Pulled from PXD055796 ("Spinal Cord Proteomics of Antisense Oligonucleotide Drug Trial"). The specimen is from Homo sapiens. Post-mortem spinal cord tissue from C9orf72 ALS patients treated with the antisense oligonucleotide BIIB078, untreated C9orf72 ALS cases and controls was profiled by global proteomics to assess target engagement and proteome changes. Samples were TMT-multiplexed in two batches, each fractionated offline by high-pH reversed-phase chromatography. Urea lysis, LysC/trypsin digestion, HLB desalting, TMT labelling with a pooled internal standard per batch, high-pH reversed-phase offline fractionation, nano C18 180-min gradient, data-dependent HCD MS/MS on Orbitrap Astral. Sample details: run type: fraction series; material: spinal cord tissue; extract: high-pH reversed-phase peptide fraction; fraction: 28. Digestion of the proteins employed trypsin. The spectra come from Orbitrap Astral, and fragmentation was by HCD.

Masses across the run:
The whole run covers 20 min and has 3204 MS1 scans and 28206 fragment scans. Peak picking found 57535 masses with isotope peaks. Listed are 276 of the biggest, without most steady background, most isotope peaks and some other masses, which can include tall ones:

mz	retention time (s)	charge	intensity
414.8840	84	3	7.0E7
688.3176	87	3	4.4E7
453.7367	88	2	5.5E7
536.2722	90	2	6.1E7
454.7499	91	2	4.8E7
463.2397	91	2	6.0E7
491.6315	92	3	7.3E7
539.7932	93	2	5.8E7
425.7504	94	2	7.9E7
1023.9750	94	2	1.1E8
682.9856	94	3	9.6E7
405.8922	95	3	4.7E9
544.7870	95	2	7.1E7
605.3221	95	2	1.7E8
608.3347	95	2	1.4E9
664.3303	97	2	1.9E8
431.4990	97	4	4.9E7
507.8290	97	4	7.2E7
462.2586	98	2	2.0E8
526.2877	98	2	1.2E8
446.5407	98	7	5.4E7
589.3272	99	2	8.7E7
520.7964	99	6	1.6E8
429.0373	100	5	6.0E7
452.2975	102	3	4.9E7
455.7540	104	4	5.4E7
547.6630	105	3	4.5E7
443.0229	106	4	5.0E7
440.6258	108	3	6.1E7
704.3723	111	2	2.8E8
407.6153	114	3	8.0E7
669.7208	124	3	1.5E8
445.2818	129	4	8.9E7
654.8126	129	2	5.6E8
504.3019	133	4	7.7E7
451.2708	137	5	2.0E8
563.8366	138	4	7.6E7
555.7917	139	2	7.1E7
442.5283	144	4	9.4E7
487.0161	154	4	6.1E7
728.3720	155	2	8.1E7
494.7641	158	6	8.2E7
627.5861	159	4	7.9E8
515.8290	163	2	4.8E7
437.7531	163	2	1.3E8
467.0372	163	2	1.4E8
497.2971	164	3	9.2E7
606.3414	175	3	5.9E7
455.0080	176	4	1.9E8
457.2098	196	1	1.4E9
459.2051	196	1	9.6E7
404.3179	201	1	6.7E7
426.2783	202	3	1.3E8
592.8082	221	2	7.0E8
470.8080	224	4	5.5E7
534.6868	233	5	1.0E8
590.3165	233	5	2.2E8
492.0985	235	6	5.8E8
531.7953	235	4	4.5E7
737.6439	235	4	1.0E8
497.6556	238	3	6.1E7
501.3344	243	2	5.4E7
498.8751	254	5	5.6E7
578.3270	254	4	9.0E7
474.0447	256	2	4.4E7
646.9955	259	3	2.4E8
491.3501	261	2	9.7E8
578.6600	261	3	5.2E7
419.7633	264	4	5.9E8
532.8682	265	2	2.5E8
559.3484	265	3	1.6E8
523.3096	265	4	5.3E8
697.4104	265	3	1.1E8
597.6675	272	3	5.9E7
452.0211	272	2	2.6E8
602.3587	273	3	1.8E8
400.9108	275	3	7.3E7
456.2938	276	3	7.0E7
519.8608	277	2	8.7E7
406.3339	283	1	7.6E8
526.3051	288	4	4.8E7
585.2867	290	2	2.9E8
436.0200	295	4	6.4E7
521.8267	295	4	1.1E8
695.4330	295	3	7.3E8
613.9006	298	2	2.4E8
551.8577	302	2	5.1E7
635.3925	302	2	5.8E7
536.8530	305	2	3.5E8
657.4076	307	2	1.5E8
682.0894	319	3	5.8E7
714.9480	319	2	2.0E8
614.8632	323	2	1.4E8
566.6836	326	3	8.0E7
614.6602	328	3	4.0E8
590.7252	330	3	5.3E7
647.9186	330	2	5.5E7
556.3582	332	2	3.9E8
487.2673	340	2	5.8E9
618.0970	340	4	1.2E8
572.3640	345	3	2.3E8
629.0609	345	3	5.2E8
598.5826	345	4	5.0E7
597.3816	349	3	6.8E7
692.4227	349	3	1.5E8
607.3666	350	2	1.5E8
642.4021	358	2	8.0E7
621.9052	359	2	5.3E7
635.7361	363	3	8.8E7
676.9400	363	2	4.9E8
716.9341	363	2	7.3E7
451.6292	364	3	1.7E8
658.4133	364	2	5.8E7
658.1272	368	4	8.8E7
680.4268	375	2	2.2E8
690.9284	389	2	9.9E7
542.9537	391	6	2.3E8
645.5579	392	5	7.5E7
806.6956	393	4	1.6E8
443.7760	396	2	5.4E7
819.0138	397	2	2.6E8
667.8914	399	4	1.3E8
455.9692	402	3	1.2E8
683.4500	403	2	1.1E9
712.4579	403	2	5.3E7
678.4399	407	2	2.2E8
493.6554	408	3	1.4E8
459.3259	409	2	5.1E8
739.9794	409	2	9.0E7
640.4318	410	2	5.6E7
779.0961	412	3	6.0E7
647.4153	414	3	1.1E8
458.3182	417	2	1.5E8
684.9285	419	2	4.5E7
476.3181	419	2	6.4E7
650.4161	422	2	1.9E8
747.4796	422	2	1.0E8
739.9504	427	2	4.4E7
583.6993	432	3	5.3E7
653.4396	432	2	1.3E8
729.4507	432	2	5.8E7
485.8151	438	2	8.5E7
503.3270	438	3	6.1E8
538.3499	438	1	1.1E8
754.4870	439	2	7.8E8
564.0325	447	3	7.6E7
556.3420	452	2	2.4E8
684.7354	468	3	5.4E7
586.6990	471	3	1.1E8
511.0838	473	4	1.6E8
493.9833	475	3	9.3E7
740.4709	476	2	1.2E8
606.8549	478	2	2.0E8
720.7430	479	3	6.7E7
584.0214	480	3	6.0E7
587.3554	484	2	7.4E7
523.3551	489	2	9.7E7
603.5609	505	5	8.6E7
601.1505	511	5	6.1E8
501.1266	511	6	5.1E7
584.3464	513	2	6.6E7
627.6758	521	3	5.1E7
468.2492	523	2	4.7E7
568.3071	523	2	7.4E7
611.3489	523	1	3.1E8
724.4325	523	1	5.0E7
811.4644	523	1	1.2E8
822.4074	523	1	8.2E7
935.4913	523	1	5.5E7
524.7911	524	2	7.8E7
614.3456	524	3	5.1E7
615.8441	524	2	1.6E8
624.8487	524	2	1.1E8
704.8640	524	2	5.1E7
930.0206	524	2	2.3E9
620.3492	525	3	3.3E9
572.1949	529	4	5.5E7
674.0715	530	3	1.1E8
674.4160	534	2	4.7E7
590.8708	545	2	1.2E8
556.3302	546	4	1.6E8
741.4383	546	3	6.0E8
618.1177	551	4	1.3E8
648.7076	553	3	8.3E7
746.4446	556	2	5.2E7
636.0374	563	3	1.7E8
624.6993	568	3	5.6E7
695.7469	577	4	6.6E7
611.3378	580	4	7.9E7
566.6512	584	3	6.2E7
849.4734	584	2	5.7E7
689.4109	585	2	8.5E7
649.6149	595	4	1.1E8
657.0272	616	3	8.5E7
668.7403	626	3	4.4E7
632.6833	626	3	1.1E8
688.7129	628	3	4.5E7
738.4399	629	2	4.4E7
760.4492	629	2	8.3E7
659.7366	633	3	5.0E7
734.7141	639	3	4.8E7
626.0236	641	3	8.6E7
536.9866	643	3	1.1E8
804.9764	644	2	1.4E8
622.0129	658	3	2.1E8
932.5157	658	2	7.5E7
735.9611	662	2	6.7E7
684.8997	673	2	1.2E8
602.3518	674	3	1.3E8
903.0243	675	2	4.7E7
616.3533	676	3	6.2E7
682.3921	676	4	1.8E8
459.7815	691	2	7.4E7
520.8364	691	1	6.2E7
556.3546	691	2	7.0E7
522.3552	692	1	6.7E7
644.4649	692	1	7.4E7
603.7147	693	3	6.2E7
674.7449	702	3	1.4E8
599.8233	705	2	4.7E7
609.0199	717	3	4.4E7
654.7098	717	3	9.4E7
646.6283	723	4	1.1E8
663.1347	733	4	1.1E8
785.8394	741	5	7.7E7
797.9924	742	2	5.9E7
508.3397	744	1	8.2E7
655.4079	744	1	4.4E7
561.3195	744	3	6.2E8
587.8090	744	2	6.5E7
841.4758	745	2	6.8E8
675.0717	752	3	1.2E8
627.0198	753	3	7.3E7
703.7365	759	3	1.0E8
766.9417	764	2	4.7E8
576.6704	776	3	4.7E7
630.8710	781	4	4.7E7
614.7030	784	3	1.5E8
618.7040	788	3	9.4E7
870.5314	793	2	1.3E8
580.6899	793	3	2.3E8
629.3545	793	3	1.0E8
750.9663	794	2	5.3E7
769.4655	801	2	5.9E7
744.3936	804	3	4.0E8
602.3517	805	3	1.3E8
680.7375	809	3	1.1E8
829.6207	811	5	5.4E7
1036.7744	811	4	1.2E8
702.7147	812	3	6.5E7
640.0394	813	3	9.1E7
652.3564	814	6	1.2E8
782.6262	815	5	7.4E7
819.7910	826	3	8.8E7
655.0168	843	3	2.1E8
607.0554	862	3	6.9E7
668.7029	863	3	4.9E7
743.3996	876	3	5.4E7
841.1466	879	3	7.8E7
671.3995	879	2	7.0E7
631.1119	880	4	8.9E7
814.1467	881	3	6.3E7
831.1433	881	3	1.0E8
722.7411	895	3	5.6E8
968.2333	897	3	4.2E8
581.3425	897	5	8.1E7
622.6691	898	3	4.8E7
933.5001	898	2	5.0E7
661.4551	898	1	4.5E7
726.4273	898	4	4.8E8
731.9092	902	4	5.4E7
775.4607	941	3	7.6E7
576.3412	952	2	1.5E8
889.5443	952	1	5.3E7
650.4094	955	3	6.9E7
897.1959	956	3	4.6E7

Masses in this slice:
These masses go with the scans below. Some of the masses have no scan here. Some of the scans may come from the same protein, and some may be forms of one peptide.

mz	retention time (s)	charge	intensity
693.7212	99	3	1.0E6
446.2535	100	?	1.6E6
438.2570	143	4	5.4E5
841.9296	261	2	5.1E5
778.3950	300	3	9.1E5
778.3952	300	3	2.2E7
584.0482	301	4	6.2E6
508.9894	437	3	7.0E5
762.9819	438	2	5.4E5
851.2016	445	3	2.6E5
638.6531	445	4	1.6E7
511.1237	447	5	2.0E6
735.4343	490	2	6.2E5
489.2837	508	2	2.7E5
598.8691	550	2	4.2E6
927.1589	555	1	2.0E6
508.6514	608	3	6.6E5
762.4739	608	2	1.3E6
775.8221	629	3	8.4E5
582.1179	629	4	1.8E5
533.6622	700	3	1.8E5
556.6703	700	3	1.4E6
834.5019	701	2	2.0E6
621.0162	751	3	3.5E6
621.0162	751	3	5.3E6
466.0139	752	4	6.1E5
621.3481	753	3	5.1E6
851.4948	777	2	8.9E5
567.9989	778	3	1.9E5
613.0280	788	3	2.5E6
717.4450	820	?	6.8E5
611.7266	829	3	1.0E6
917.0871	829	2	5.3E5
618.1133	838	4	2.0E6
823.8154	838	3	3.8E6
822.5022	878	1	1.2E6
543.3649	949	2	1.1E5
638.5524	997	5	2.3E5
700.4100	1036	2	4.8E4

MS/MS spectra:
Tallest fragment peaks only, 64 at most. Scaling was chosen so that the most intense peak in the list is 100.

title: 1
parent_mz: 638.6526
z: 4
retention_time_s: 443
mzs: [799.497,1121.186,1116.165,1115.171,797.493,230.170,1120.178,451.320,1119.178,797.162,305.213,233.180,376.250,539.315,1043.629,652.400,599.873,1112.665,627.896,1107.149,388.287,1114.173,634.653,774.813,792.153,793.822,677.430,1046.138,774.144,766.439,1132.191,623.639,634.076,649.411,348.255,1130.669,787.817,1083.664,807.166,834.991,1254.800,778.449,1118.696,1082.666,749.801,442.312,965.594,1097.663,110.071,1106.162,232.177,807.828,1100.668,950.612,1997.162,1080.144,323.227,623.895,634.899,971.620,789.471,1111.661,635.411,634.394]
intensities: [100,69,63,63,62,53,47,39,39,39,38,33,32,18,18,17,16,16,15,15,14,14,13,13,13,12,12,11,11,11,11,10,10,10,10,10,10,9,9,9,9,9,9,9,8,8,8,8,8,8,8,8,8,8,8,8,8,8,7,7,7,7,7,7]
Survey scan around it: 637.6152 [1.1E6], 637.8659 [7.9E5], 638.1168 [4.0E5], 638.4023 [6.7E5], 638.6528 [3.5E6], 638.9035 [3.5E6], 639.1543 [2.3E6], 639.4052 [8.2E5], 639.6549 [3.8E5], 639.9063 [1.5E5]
Assignment: (tmtpro)-AYINK(tmtpro)VEELK(tmtpro)K(tmtpro) (confidence 99%)
Source protein: Acyl-CoA-binding protein (DBI, P07108)
Peaks accounted for:
451.320,y1
442.312,y2 2+
1254.800,y5
627.896,y5 2+
677.430,y6 2+
950.612,y8 2+
634.076,y8 3+
376.250,b1
539.315,b2
652.400,b3
766.439,b4
599.873,b5 2+
649.411,b6 2+
778.449,b8 2+
834.991,b9 2+
348.255,a1
634.394,p-NH3 4+
305.213,whole tag

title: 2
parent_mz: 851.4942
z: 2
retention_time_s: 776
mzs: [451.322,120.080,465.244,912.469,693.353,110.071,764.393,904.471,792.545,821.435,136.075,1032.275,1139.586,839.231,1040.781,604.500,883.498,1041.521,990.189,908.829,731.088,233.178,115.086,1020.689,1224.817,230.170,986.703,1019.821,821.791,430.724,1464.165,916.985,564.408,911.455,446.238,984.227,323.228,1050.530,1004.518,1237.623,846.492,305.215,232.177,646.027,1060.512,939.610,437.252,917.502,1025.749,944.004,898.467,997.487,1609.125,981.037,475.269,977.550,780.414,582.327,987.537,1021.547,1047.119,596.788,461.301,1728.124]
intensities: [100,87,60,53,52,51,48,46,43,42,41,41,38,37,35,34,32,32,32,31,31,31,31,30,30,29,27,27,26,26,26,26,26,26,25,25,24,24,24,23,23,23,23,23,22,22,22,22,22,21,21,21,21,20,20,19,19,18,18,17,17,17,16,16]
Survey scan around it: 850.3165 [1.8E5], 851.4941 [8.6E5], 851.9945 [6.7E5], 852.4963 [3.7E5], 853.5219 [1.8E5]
Assignment: (tmtpro)-C(cam)LDAFLNLK(tmtpro) (confidence 99%)
Source protein: Glutathione S-transferase Mu 5 (GSTM5, P46439)
Peaks accounted for:
451.322,y1
564.408,y2
465.244,b1
693.353,b3
764.393,b4
911.455,b5
437.252,a1
446.238,int. AFLN
120.080,immonium F
305.215,whole tag

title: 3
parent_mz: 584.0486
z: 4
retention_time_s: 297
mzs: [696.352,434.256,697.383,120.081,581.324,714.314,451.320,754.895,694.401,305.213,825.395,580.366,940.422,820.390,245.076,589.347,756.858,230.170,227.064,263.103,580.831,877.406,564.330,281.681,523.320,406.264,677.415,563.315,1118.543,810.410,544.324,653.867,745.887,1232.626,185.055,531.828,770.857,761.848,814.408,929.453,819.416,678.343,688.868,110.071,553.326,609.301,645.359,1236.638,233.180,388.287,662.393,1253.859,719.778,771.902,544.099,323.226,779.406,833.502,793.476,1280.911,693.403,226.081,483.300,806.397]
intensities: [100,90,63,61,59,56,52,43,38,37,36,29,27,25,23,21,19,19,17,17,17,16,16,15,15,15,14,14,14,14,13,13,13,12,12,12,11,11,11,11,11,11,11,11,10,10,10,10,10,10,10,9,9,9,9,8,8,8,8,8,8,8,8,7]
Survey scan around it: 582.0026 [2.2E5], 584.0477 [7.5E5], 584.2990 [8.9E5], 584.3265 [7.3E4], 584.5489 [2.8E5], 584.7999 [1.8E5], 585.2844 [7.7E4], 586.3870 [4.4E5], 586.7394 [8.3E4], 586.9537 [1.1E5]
Assignment: (tmtpro)-EFDEDSEDRLVNEK(tmtpro) (confidence 99%)
Source protein: Septin-9 (SEPTIN9, Q9UHD8)
Peaks accounted for:
451.320,y1
580.366,y2
694.401,y3
793.476,y4
531.828,y6 2+
589.347,y7 2+
653.867,y8 2+
697.383,y9 2+
754.895,y10 2+
819.416,y11 2+
434.256,b1
581.324,b2
696.352,b3
825.395,b4
940.422,b5
714.314,b9 2+
770.857,b10 2+
820.390,b11 2+
877.406,b12 2+
281.681,y2-H2O 2+
523.320,y6-NH3 2+
580.831,y7-NH3 2+
645.359,y8-NH3 2+
688.868,y9-NH3 2+
745.887,y10-H2O 2+
810.410,y11-H2O 2+
563.315,b2-H2O
678.343,b3-H2O
761.848,b10-H2O 2+
406.264,a1
553.326,a2
227.064,int. DE-H2O
245.076,int. DE
263.103,int. FD
483.300,int. RLVN
120.081,immonium F
305.213,whole tag

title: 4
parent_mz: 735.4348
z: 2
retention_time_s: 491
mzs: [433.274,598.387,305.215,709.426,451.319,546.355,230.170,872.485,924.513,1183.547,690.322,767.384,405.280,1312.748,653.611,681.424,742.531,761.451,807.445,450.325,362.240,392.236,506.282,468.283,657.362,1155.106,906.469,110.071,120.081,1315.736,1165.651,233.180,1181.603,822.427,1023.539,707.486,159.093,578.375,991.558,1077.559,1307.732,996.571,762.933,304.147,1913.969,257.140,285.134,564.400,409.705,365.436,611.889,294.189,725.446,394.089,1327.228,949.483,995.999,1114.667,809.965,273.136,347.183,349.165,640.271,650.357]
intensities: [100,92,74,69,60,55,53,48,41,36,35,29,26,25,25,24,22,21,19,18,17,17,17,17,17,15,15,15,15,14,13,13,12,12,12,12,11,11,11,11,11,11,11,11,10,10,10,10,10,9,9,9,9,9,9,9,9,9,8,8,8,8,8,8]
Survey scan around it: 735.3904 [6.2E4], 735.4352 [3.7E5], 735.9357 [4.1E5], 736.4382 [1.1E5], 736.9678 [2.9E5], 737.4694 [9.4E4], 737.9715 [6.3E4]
Assignment: (tmtpro)-GAIYYFK(tmtpro) (confidence 99%)
Source protein: Sarcoplasmic/endoplasmic reticulum calcium ATPase 2 (ATP2A2, P16615) (or a close relative)
Peaks accounted for:
451.319,y1
598.387,y2
761.451,y3
924.513,y4
362.240,b1
433.274,b2
546.355,b3
709.426,b4
872.485,b5
405.280,a2
681.424,a4
120.081,immonium F
305.215,whole tag

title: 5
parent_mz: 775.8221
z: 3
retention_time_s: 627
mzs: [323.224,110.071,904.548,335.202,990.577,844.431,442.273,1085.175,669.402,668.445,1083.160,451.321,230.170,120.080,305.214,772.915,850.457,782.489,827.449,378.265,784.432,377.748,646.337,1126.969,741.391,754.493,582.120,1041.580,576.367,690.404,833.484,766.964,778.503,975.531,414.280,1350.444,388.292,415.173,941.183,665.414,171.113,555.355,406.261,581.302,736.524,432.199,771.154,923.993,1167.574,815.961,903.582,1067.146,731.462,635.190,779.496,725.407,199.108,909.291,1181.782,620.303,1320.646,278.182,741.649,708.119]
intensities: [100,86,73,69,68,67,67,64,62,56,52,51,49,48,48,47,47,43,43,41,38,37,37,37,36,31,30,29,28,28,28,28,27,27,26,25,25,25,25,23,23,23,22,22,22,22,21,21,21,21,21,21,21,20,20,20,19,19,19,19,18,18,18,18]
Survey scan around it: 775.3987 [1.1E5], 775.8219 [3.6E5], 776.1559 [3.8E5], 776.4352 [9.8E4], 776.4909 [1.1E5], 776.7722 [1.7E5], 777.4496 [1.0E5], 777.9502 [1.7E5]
Assignment: (tmtpro)-TIGILTK(tmtpro)PDLVDK(tmtpro) (confidence 90%)
Source protein: Interferon-induced GTP-binding protein Mx1 (MX1, P20591)
Peaks accounted for:
451.321,y1
665.414,y3
778.503,y4
990.577,y6
406.261,b1
576.367,b3
903.582,b6
668.445,b7 2+
378.265,a1
305.214,whole tag

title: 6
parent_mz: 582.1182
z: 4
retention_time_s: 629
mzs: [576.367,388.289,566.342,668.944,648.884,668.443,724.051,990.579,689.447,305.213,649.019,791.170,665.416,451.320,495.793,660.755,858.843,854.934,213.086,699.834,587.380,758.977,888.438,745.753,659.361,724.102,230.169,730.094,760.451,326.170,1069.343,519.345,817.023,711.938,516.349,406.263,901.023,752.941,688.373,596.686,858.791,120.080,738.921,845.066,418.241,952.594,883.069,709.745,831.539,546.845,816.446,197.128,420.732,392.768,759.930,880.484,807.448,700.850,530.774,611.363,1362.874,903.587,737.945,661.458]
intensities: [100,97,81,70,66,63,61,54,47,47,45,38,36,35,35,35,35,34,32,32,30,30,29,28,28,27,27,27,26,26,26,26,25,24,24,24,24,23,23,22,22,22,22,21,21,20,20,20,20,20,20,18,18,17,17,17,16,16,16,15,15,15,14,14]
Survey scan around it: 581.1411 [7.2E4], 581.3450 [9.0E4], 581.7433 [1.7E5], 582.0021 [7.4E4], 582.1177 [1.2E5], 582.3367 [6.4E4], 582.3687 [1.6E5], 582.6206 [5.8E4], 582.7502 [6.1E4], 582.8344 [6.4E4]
Same neutral mass as scan 5, in a different charge state and at about the same time. The peaks in common include scan 5's b1, b3, b6, b7 2+, y1, y3 and y6.
Assignment: (tmtpro)-TIGILTK(tmtpro)PDLVDK(tmtpro) (confidence 99%)
Source protein: Interferon-induced GTP-binding protein Mx1 (MX1, P20591)
Peaks accounted for:
451.320,y1
566.342,y2
665.416,y3
990.579,y6
495.793,y6 2+
711.938,y7 2+
406.263,b1
519.345,b2
576.367,b3
689.447,b4
903.587,b6
668.443,b7 2+
661.458,a4
326.170,int. PDL
305.213,whole tag
668.944,b7 2+ 13C

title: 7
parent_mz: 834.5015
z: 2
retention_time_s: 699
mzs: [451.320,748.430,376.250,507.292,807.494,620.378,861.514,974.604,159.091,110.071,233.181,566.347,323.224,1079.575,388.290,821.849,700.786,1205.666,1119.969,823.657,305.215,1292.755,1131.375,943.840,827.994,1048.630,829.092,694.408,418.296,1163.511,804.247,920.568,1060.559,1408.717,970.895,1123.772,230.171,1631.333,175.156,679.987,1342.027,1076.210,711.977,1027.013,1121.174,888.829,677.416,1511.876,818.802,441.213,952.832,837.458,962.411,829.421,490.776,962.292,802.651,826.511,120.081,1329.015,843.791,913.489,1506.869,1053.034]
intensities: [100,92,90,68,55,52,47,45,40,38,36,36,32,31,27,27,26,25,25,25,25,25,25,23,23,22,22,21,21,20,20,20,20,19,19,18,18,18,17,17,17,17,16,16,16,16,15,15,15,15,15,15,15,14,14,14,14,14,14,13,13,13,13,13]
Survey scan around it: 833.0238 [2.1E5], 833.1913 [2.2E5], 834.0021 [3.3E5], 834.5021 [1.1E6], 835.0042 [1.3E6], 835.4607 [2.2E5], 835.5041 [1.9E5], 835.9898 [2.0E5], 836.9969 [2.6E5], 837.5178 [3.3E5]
Assignment: (tmtpro)-AMLQLLQDK(tmtpro) (confidence 99%)
Source protein: Interferon-induced GTP-binding protein Mx1 (MX1, P20591)
Peaks accounted for:
451.320,y1
566.347,y2
694.408,y3
807.494,y4
920.568,y5
1048.630,y6
1292.755,y8
376.250,b1
507.292,b2
620.378,b3
748.430,b4
861.514,b5
974.604,b6
305.215,whole tag

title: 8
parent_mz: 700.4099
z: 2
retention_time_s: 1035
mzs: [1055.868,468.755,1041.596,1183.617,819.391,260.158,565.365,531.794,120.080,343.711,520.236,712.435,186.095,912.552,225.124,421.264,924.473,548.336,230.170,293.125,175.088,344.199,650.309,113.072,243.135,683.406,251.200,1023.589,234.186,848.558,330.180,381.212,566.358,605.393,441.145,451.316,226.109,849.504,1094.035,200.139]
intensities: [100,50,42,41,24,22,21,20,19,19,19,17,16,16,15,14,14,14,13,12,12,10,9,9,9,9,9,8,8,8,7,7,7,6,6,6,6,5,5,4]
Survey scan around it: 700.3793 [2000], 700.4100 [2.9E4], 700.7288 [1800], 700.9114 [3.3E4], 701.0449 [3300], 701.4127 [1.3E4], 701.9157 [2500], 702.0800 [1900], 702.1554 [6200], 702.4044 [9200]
Assignment: (tmtpro)-FLFLSEVLQ (confidence 99%)
Source protein: Disco-interacting protein 2 homolog C (DIP2C, Q9Y2E4)
Peaks accounted for:
260.158,y2
565.365,b2
712.435,b3
912.552,b5
1041.596,b6
243.135,y2-NH3
1023.589,b6-H2O
120.080,immonium F

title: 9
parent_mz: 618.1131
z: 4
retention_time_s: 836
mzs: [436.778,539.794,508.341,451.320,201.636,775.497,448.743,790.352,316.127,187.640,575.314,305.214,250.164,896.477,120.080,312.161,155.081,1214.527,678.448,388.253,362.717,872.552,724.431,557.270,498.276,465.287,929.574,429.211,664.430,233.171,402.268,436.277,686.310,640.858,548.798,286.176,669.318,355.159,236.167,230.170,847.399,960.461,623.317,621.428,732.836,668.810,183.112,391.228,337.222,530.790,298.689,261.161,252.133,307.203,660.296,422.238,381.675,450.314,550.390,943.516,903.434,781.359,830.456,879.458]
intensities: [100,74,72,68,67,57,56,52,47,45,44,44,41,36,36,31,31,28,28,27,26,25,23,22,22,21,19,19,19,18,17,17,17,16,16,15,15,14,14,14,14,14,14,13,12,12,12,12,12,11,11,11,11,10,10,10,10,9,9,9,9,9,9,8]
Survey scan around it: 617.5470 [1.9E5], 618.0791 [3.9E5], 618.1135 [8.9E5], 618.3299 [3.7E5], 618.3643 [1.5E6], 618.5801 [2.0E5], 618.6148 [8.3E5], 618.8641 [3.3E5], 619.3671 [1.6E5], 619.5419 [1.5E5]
Assignment: (tmtpro)-PPPQGDVTALFLGPPGLGK(tmtpro) (confidence 99%)
Source protein: Immunity-related GTPase family Q protein (IRGQ, Q8WZA9)
Peaks accounted for:
451.320,y1
508.341,y2
621.428,y3
678.448,y4
775.497,y5
388.253,y5 2+
872.552,y6
436.778,y6 2+
929.574,y7
465.287,y7 2+
402.268,b1
724.431,b4
896.477,b6
879.458,b6-NH3
252.133,int. GPP
286.176,int. TAL
422.238,int. PPGLG
120.080,immonium F
305.214,whole tag

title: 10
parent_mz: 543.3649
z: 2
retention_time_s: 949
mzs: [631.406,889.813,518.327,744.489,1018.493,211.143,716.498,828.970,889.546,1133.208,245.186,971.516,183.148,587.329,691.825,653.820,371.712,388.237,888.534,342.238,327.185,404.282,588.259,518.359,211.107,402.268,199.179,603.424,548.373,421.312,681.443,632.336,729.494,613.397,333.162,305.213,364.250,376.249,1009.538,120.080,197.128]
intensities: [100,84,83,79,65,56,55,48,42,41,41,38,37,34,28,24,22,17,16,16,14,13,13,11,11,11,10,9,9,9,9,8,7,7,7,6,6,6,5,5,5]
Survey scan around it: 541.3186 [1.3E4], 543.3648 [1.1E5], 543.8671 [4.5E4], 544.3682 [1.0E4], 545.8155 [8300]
Assignment: (tmtpro)-VNIIPII (confidence 45%); alternatively (tmtpro)-VNIIPLI (confidence 45%)
Source protein: Septin-11 (SEPTIN11, Q9NVA2) (or a close relative)
Fragments explained for the first candidate:
245.186,y2
342.238,y3
404.282,b1
518.327,b2
631.406,b3
744.489,b4
613.397,b3-H2O
603.424,a3
716.498,a4
305.213,whole tag

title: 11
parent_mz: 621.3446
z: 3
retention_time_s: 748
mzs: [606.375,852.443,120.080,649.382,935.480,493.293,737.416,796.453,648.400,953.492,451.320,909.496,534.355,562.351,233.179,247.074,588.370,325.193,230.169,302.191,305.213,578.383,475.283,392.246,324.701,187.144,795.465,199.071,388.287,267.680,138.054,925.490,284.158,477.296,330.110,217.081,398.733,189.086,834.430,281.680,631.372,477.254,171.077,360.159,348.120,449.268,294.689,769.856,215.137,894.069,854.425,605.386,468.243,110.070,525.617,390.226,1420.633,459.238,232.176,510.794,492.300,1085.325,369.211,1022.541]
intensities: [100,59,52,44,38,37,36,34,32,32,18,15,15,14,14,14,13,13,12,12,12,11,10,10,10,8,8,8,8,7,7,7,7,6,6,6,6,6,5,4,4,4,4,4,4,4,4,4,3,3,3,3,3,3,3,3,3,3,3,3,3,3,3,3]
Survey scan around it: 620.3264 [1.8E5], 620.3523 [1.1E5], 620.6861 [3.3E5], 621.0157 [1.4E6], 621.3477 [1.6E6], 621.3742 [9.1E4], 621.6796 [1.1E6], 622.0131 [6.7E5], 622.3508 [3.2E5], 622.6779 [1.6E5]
Assignment: (tmtpro)-STLMDTLFN(-nh3)TK(tmtpro) (confidence 75%)
Source protein: Septin-11 (SEPTIN11, Q9NVA2) (or a close relative), if the peptide is right
Peaks accounted for:
451.320,y1
649.382,y3
325.193,y3 2+
796.453,y4
398.733,y4 2+
392.246,b1
493.293,b2
606.375,b3
737.416,b4
852.443,b5
953.492,b6
534.355,y2-H2O
267.680,y2-H2O 2+
631.372,y3-H2O
475.283,b2-H2O
588.370,b3-H2O
834.430,b5-H2O
935.480,b6-H2O
578.383,a3
925.490,a6
171.077,int. N(-nh3)T-CO
187.144,int. TL-CO
189.086,int. DT-CO
199.071,int. N(-nh3)T
215.137,int. TL
217.081,int. DT
247.074,int. MD
330.110,int. MDT-H2O
348.120,int. MDT
360.159,int. LMD
120.080,immonium F
305.213,whole tag

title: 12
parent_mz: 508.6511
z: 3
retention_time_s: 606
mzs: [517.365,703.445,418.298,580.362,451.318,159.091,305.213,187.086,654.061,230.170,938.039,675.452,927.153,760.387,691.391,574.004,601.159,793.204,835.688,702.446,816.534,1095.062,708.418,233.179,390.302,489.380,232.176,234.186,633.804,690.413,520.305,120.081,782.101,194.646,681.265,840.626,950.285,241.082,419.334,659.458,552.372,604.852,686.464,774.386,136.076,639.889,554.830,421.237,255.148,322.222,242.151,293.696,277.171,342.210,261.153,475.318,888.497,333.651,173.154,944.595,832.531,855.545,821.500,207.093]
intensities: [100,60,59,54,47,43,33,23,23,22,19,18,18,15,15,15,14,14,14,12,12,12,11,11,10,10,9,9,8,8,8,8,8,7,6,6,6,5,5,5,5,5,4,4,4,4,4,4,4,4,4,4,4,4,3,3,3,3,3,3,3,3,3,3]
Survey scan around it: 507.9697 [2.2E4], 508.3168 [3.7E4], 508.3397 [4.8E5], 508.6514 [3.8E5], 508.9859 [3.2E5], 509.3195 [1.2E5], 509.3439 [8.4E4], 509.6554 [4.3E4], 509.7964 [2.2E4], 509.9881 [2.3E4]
Assignment: (tmtpro)-IVWLQEK(tmtpro) (confidence 99%)
Source protein: Thimet oligopeptidase (THOP1, P52888)
Peaks accounted for:
451.318,y1
580.362,y2
708.418,y3
821.500,y4
418.298,b1
517.365,b2
703.445,b3
816.534,b4
944.595,b5
690.413,y3-H2O
691.391,y3-NH3
390.302,a1
675.452,a3
242.151,int. LQ
159.091,immonium W
305.213,whole tag

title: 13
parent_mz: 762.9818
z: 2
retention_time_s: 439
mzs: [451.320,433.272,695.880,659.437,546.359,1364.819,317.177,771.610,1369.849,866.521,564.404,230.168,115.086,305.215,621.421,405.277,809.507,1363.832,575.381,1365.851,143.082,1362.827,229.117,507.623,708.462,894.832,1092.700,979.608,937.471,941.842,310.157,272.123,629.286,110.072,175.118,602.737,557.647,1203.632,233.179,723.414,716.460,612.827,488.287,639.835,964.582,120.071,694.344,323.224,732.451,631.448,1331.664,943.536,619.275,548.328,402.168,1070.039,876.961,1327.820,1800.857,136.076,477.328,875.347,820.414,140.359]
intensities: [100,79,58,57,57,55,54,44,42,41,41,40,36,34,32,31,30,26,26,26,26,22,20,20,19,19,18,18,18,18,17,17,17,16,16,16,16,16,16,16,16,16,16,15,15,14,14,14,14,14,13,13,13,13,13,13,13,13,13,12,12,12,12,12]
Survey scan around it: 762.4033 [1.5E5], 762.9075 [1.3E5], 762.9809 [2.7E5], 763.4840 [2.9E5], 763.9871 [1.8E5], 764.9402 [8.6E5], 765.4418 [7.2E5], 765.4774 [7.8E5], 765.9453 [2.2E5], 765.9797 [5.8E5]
Assignment: (tmtpro)-GALLGTSGLK(tmtpro) (confidence 99%)
Source protein: Death-associated protein kinase 3 (DAPK3, O43293)
Peaks accounted for:
451.320,y1
564.404,y2
621.421,y3
708.462,y4
809.507,y5
866.521,y6
979.608,y7
1092.700,y8
433.272,b2
546.359,b3
659.437,b4
716.460,b5
943.536,b8-H2O
405.277,a2
631.448,a4
305.215,whole tag

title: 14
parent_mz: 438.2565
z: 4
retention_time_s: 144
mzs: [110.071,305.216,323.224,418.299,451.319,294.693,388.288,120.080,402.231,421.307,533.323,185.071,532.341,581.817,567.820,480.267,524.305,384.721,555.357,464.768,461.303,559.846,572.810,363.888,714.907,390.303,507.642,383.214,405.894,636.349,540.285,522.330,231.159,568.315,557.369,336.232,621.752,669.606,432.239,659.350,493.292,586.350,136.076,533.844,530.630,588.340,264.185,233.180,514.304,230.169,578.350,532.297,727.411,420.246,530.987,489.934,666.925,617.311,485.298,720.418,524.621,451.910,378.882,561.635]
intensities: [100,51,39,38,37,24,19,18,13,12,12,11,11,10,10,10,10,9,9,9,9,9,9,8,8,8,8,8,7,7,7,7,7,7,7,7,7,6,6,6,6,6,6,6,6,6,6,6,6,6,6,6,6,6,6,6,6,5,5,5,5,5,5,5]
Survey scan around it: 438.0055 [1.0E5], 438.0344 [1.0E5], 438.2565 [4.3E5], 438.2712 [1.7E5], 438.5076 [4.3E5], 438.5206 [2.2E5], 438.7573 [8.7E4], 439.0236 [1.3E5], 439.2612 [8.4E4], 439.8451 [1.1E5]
Assignment: (tmtpro)-RLPPC(cam)FSHK(tmtpro) (confidence 95%)
Source protein: Membrane protein MLC1 (MLC1, Q15049)
Peaks accounted for:
451.319,y1
294.693,y2 2+
540.285,y6 2+
231.159,b1 2+
336.232,b3 2+
464.768,b5 2+
581.817,b7 2+
636.349,y8-H2O 2+
557.369,b2-NH3
572.810,b7-H2O 2+
110.071,immonium H
120.080,immonium F
305.216,whole tag

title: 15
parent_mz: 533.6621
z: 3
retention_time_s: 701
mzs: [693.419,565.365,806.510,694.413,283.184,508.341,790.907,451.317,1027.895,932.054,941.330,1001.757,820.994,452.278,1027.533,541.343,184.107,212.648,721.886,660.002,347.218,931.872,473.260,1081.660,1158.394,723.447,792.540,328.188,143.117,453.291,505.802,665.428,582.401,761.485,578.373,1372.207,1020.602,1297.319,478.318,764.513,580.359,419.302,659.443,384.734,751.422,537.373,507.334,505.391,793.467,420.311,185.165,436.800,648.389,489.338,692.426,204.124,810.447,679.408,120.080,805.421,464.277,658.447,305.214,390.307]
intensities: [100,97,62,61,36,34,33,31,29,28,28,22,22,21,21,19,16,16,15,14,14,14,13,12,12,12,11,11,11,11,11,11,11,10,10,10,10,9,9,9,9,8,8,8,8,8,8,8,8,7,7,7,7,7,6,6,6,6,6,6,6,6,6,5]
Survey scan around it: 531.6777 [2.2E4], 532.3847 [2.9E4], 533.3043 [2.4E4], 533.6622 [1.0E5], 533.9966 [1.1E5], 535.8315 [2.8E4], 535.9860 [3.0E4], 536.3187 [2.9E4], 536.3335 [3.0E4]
Assignment: (tmtpro)-FLQLVDAGK(tmtpro) (confidence 99%)
Source protein: Leucine-rich PPR motif-containing protein, mitochondrial (LRPPRC, P42704)
Peaks accounted for:
451.317,y1
508.341,y2
694.413,y4
793.467,y5
452.278,b1
565.365,b2
693.419,b3
806.510,b4
1020.602,b6
537.373,a2
665.428,a3
328.188,int. LVD
120.080,immonium F
305.214,whole tag

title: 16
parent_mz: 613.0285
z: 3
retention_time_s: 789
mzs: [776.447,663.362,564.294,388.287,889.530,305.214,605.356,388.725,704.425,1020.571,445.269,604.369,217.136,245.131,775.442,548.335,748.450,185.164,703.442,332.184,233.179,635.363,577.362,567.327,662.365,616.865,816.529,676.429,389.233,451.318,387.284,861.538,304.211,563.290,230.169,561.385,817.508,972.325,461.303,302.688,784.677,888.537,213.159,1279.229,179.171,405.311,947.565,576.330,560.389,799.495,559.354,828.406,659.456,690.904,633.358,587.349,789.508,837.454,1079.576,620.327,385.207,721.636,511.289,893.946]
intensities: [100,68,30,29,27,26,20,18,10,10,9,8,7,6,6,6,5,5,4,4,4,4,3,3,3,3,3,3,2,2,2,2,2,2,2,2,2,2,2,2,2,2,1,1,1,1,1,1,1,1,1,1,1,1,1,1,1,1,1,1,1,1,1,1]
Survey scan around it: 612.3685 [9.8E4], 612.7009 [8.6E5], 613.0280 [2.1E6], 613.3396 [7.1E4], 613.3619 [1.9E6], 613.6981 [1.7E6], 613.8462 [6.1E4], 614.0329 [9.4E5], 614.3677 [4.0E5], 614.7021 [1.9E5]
Assignment: (tmtpro)-GSDVIIMLVGN(-nh3)K(tmtpro) (confidence 75%)
Source protein: Ras-related protein Rab-6B (RAB6B, Q9NRW1) (or a close relative), if the peptide is right
Peaks accounted for:
451.318,y1
548.335,y2
605.356,y3
704.425,y4
817.508,y5
564.294,b3
663.362,b4
776.447,b5
889.530,b6
1020.571,b7
587.349,y3-H2O
635.363,a4
748.450,a5
861.538,a6
185.164,int. VI-CO
213.159,int. VI
217.136,int. IM-CO
245.131,int. IM
305.214,whole tag

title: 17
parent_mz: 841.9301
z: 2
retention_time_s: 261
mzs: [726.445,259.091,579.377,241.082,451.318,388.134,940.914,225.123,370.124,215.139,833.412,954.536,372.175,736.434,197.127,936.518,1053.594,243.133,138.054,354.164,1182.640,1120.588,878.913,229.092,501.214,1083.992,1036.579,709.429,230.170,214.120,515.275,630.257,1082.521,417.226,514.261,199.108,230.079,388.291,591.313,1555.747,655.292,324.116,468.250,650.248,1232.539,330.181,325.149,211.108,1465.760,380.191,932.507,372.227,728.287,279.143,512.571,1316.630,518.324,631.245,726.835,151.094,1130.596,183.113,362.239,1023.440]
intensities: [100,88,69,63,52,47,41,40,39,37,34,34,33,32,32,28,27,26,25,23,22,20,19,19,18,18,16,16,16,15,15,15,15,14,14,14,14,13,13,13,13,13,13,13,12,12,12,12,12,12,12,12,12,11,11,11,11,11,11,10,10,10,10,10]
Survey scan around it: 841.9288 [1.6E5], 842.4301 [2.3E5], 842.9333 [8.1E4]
Assignment: ELEEEVNNFQK(tmtpro) (confidence 99%)
Source protein: Septin-11 (SEPTIN11, Q9NVA2)
Peaks accounted for:
451.318,y1
579.377,y2
726.445,y3
954.536,y5
1053.594,y6
1182.640,y7
243.133,b2
372.175,b3
501.214,b4
630.257,b5
1232.539,b10
1036.579,y6-NH3
225.123,b2-H2O
354.164,b3-H2O
215.139,a2
833.412,p-NH3 2+
370.124,int. EEE-H2O
388.134,int. EEE

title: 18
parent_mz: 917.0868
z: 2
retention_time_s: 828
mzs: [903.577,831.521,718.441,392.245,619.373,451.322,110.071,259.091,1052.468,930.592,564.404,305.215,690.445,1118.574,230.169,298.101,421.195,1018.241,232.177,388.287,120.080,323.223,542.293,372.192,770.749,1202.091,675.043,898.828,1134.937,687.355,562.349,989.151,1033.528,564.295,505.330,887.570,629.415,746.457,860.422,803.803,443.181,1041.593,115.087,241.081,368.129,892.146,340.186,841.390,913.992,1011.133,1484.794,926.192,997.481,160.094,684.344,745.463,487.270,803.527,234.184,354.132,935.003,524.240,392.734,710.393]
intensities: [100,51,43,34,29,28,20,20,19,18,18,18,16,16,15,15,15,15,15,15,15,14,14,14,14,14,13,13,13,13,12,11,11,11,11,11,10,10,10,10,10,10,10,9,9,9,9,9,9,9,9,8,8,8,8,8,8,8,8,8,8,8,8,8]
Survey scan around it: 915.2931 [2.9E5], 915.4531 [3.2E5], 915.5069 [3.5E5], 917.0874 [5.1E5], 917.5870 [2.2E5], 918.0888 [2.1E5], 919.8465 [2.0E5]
Assignment: (tmtpro)-SIGGVLVPLELK(tmtpro) (confidence 99%)
Source protein: CB1 cannabinoid receptor-interacting protein 1 (CNRIP1, Q96F85)
Peaks accounted for:
451.322,y1
564.404,y2
903.577,y5
392.245,b1
505.330,b2
562.349,b3
619.373,b4
718.441,b5
831.521,b6
930.592,b7
690.445,a5
803.527,a6
340.186,int. PLE
305.215,whole tag

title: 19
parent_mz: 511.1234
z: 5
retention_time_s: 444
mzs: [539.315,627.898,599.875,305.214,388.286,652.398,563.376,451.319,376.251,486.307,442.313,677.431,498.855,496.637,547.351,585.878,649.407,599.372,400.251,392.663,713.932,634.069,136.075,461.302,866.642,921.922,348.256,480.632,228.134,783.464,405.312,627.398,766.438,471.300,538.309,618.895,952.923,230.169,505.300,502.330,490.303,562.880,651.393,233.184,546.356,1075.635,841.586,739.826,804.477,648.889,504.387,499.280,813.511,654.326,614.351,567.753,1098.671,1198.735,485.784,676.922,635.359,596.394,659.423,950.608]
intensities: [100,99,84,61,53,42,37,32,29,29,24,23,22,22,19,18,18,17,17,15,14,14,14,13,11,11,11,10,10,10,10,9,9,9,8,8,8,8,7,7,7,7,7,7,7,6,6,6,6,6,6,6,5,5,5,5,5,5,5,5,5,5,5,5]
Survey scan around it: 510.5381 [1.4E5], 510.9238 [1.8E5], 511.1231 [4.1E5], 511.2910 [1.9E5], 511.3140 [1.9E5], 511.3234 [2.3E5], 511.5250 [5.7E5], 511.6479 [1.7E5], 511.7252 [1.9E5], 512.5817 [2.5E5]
The same neutral mass as scan 1, at another charge and at about the same time. Shared peaks include scan 1's b5 2+, b6 2+, y1, y2 2+, y5 2+, y6 2+, y8 2+ and y8 3+.
Assignment: (tmtpro)-AYINK(tmtpro)VEELK(tmtpro)K(tmtpro) (confidence 99%)
Source protein: Acyl-CoA-binding protein (DBI, P07108)
Peaks accounted for:
451.319,y1
442.313,y2 2+
498.855,y3 2+
563.376,y4 2+
627.898,y5 2+
677.431,y6 2+
950.608,y8 2+
634.069,y8 3+
376.251,b1
539.315,b2
652.398,b3
766.438,b4
1198.735,b5
599.875,b5 2+
649.407,b6 2+
713.932,b7 2+
618.895,y5-H2O 2+
348.256,a1
228.134,int. IN
547.351,int. NK(tmtpro)
804.477,int. EELK(tmtpro)
136.075,immonium Y
305.214,whole tag

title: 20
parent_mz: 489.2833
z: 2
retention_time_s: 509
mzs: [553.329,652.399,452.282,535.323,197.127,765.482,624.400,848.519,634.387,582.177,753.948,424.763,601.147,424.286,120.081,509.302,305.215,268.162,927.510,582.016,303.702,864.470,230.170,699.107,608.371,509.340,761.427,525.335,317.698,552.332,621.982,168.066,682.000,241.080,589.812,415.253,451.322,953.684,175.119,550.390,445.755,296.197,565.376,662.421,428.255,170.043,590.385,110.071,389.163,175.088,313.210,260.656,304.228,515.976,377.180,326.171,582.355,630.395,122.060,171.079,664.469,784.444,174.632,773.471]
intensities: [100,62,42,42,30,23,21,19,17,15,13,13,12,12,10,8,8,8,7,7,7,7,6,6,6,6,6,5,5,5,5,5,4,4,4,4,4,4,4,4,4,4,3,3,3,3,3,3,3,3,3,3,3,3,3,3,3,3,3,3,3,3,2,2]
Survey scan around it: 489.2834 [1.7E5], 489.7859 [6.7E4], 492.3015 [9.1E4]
Assignment: not identified

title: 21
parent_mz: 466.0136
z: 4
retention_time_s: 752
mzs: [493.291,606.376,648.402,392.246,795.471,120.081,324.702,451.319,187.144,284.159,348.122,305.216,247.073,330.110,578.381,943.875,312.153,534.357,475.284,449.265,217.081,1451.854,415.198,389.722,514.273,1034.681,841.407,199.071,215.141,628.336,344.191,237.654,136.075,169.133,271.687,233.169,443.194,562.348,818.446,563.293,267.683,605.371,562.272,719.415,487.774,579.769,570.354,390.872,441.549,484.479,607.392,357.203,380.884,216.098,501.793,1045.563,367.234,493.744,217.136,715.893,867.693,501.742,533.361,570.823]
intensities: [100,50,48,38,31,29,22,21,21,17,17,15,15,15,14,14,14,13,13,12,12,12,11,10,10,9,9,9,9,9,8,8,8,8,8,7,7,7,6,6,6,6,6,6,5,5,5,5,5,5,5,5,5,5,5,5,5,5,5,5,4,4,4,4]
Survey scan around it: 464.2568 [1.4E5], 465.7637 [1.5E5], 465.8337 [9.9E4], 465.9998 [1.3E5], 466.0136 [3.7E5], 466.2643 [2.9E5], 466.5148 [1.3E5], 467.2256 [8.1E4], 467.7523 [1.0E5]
Assignment: (tmtpro)-STLMDTLFNT(-h2o)K(tmtpro) (confidence 90%)
Source protein: Septin-11 (SEPTIN11, Q9NVA2) (or a close relative)
Peaks accounted for:
451.319,y1
534.357,y2
267.683,y2 2+
648.402,y3
324.702,y3 2+
795.471,y4
628.336,y8 2+
392.246,b1
493.291,b2
606.376,b3
389.722,y4-NH3 2+
475.284,b2-H2O
719.415,b4-H2O
578.381,a3
199.071,int. DT-H2O
217.081,int. DT
247.073,int. MD
330.110,int. MDT-H2O
348.122,int. MDT
120.081,immonium F
305.216,whole tag

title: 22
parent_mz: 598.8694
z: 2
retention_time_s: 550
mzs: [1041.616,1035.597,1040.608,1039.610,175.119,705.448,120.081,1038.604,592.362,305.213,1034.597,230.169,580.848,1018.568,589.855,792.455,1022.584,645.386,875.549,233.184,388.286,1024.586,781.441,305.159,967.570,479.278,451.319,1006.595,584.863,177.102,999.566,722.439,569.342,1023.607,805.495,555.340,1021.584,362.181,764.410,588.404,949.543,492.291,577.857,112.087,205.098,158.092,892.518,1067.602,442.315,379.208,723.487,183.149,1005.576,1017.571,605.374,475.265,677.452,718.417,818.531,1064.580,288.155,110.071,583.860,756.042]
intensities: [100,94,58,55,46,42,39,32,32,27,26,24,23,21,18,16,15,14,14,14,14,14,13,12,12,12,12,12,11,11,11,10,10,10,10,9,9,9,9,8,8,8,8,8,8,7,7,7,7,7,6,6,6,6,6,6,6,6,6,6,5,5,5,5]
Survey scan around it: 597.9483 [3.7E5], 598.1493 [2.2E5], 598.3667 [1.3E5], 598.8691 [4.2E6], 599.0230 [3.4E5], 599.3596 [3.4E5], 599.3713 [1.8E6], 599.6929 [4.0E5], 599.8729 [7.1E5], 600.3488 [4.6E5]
Assignment: (tmtpro)-SSLLLGFR (confidence 99%)
Source protein: Leucine-rich PPR motif-containing protein, mitochondrial (LRPPRC, P42704)
Peaks accounted for:
175.119,y1
379.208,y3
492.291,y4
605.374,y5
805.495,y7
479.278,b2
592.362,b3
705.448,b4
818.531,b5
875.549,b6
158.092,y1-NH3
305.159,y2-NH3
362.181,y3-NH3
475.265,y4-NH3
677.452,a4
112.087,immonium R-NH3
120.081,immonium F
305.213,whole tag

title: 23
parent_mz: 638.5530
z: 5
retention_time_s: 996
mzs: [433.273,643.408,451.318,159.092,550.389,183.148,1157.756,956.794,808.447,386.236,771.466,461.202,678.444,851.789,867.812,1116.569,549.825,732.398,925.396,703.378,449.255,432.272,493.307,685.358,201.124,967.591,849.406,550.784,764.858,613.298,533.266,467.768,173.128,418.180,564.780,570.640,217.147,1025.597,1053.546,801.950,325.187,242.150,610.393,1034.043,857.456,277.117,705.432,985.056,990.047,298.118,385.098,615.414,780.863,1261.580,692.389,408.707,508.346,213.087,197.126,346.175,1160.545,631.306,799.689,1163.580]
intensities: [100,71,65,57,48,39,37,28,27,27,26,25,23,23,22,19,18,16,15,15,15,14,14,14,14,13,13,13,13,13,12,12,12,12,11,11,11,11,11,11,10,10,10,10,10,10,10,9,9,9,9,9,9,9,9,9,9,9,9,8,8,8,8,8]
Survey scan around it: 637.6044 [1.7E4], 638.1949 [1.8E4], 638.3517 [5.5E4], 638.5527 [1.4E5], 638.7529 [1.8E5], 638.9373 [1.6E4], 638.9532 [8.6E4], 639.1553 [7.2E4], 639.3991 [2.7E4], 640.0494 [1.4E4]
Assignment: (tmtpro)-QPIQITMPFTDIGTFETVWQVK(tmtpro) as its M+1 isotope (confidence 90%)
Source protein: CB1 cannabinoid receptor-interacting protein 1 (CNRIP1, Q96F85)
Peaks accounted for:
451.318,y1
550.389,y2
678.444,y3
433.273,b1
643.408,b3
771.466,b4
967.591,b6-H2O
615.414,a3
346.175,int. ITM
461.202,int. PFTD
631.306,int. PFTDIG
159.092,immonium W

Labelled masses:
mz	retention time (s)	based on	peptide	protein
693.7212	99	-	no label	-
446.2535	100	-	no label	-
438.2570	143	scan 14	(tmtpro)-RLPPC(cam)FSHK(tmtpro)	MLC1
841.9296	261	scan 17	ELEEEVNNFQK(tmtpro)	SEPTIN11
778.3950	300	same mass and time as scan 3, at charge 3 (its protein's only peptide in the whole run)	(tmtpro)-EFDEDSEDRLVNEK(tmtpro)	SEPTIN9 (rests on one peptide)
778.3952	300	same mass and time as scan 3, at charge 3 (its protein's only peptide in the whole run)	(tmtpro)-EFDEDSEDRLVNEK(tmtpro)	SEPTIN9 (rests on one peptide)
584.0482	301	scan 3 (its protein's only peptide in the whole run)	(tmtpro)-EFDEDSEDRLVNEK(tmtpro)	SEPTIN9 (rests on one peptide)
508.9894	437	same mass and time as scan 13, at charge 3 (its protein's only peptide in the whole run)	(tmtpro)-GALLGTSGLK(tmtpro)	DAPK3 (rests on one peptide)
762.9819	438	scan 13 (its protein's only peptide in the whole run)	(tmtpro)-GALLGTSGLK(tmtpro)	DAPK3 (rests on one peptide)
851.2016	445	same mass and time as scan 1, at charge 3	(tmtpro)-AYINK(tmtpro)VEELK(tmtpro)K(tmtpro)	DBI
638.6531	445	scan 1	(tmtpro)-AYINK(tmtpro)VEELK(tmtpro)K(tmtpro)	DBI
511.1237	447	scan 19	(tmtpro)-AYINK(tmtpro)VEELK(tmtpro)K(tmtpro)	DBI
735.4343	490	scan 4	(tmtpro)-GAIYYFK(tmtpro)	ATP2A2 (or a close relative)
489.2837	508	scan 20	no label	-
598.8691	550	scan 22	(tmtpro)-SSLLLGFR	LRPPRC
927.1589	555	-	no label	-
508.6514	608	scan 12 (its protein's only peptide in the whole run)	(tmtpro)-IVWLQEK(tmtpro)	THOP1 (rests on one peptide)
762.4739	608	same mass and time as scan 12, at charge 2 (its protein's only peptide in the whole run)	(tmtpro)-IVWLQEK(tmtpro)	THOP1 (rests on one peptide)
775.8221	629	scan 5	(tmtpro)-TIGILTK(tmtpro)PDLVDK(tmtpro)	MX1
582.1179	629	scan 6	(tmtpro)-TIGILTK(tmtpro)PDLVDK(tmtpro)	MX1
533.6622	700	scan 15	(tmtpro)-FLQLVDAGK(tmtpro)	LRPPRC
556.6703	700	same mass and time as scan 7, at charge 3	(tmtpro)-AMLQLLQDK(tmtpro)	MX1
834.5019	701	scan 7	(tmtpro)-AMLQLLQDK(tmtpro)	MX1
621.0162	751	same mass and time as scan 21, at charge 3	(tmtpro)-STLMDTLFNT(-h2o)K(tmtpro)	SEPTIN11 (or a close relative)
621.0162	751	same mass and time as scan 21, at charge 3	(tmtpro)-STLMDTLFNT(-h2o)K(tmtpro)	SEPTIN11 (or a close relative)
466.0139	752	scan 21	(tmtpro)-STLMDTLFNT(-h2o)K(tmtpro)	SEPTIN11 (or a close relative)
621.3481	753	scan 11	(tmtpro)-STLMDTLFN(-nh3)TK(tmtpro) (uncertain)	SEPTIN11 (or a close relative), if the peptide is right
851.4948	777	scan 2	(tmtpro)-C(cam)LDAFLNLK(tmtpro)	GSTM5
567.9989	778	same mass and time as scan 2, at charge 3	(tmtpro)-C(cam)LDAFLNLK(tmtpro)	GSTM5
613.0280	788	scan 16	(tmtpro)-GSDVIIMLVGN(-nh3)K(tmtpro) (uncertain)	RAB6B (or a close relative), if the peptide is right
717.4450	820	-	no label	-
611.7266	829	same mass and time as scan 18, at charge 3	(tmtpro)-SIGGVLVPLELK(tmtpro)	CNRIP1
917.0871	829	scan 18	(tmtpro)-SIGGVLVPLELK(tmtpro)	CNRIP1
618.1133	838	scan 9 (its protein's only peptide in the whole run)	(tmtpro)-PPPQGDVTALFLGPPGLGK(tmtpro)	IRGQ (rests on one peptide)
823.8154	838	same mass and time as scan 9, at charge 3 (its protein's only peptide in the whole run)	(tmtpro)-PPPQGDVTALFLGPPGLGK(tmtpro)	IRGQ (rests on one peptide)
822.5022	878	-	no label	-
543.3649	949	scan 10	(tmtpro)-VNIIPII (I or L uncertain)	SEPTIN11 (or a close relative)
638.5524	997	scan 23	(tmtpro)-QPIQITMPFTDIGTFETVWQVK(tmtpro) as its M+1 isotope	CNRIP1
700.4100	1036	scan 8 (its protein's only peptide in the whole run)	(tmtpro)-FLFLSEVLQ	DIP2C (rests on one peptide)

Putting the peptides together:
- Scans 5, 6 and 7: 2 peptides of Interferon-induced GTP-binding protein Mx1 (MX1, P20591). These scans cover residues 242-254 and 615-623 of its 662 residues.
- Scans 10, 17 and 21: 3 peptides of Septin-11 (SEPTIN11, Q9NVA2). These scans cover residues 55-65, 176-182 and 387-397 of its 429 residues. 2 of the peptides could also come from a close relative. Scan 11 may belong here too.
- Scans 15 and 22: 2 peptides of Leucine-rich PPR motif-containing protein, mitochondrial (LRPPRC, P42704). These scans cover residues 542-549 and 1258-1266 of its 1394 residues.
- Scans 18 and 23: 2 peptides of CB1 cannabinoid receptor-interacting protein 1 (CNRIP1, Q96F85). These scans cover residues 63-74 and 103-124 of its 164 residues.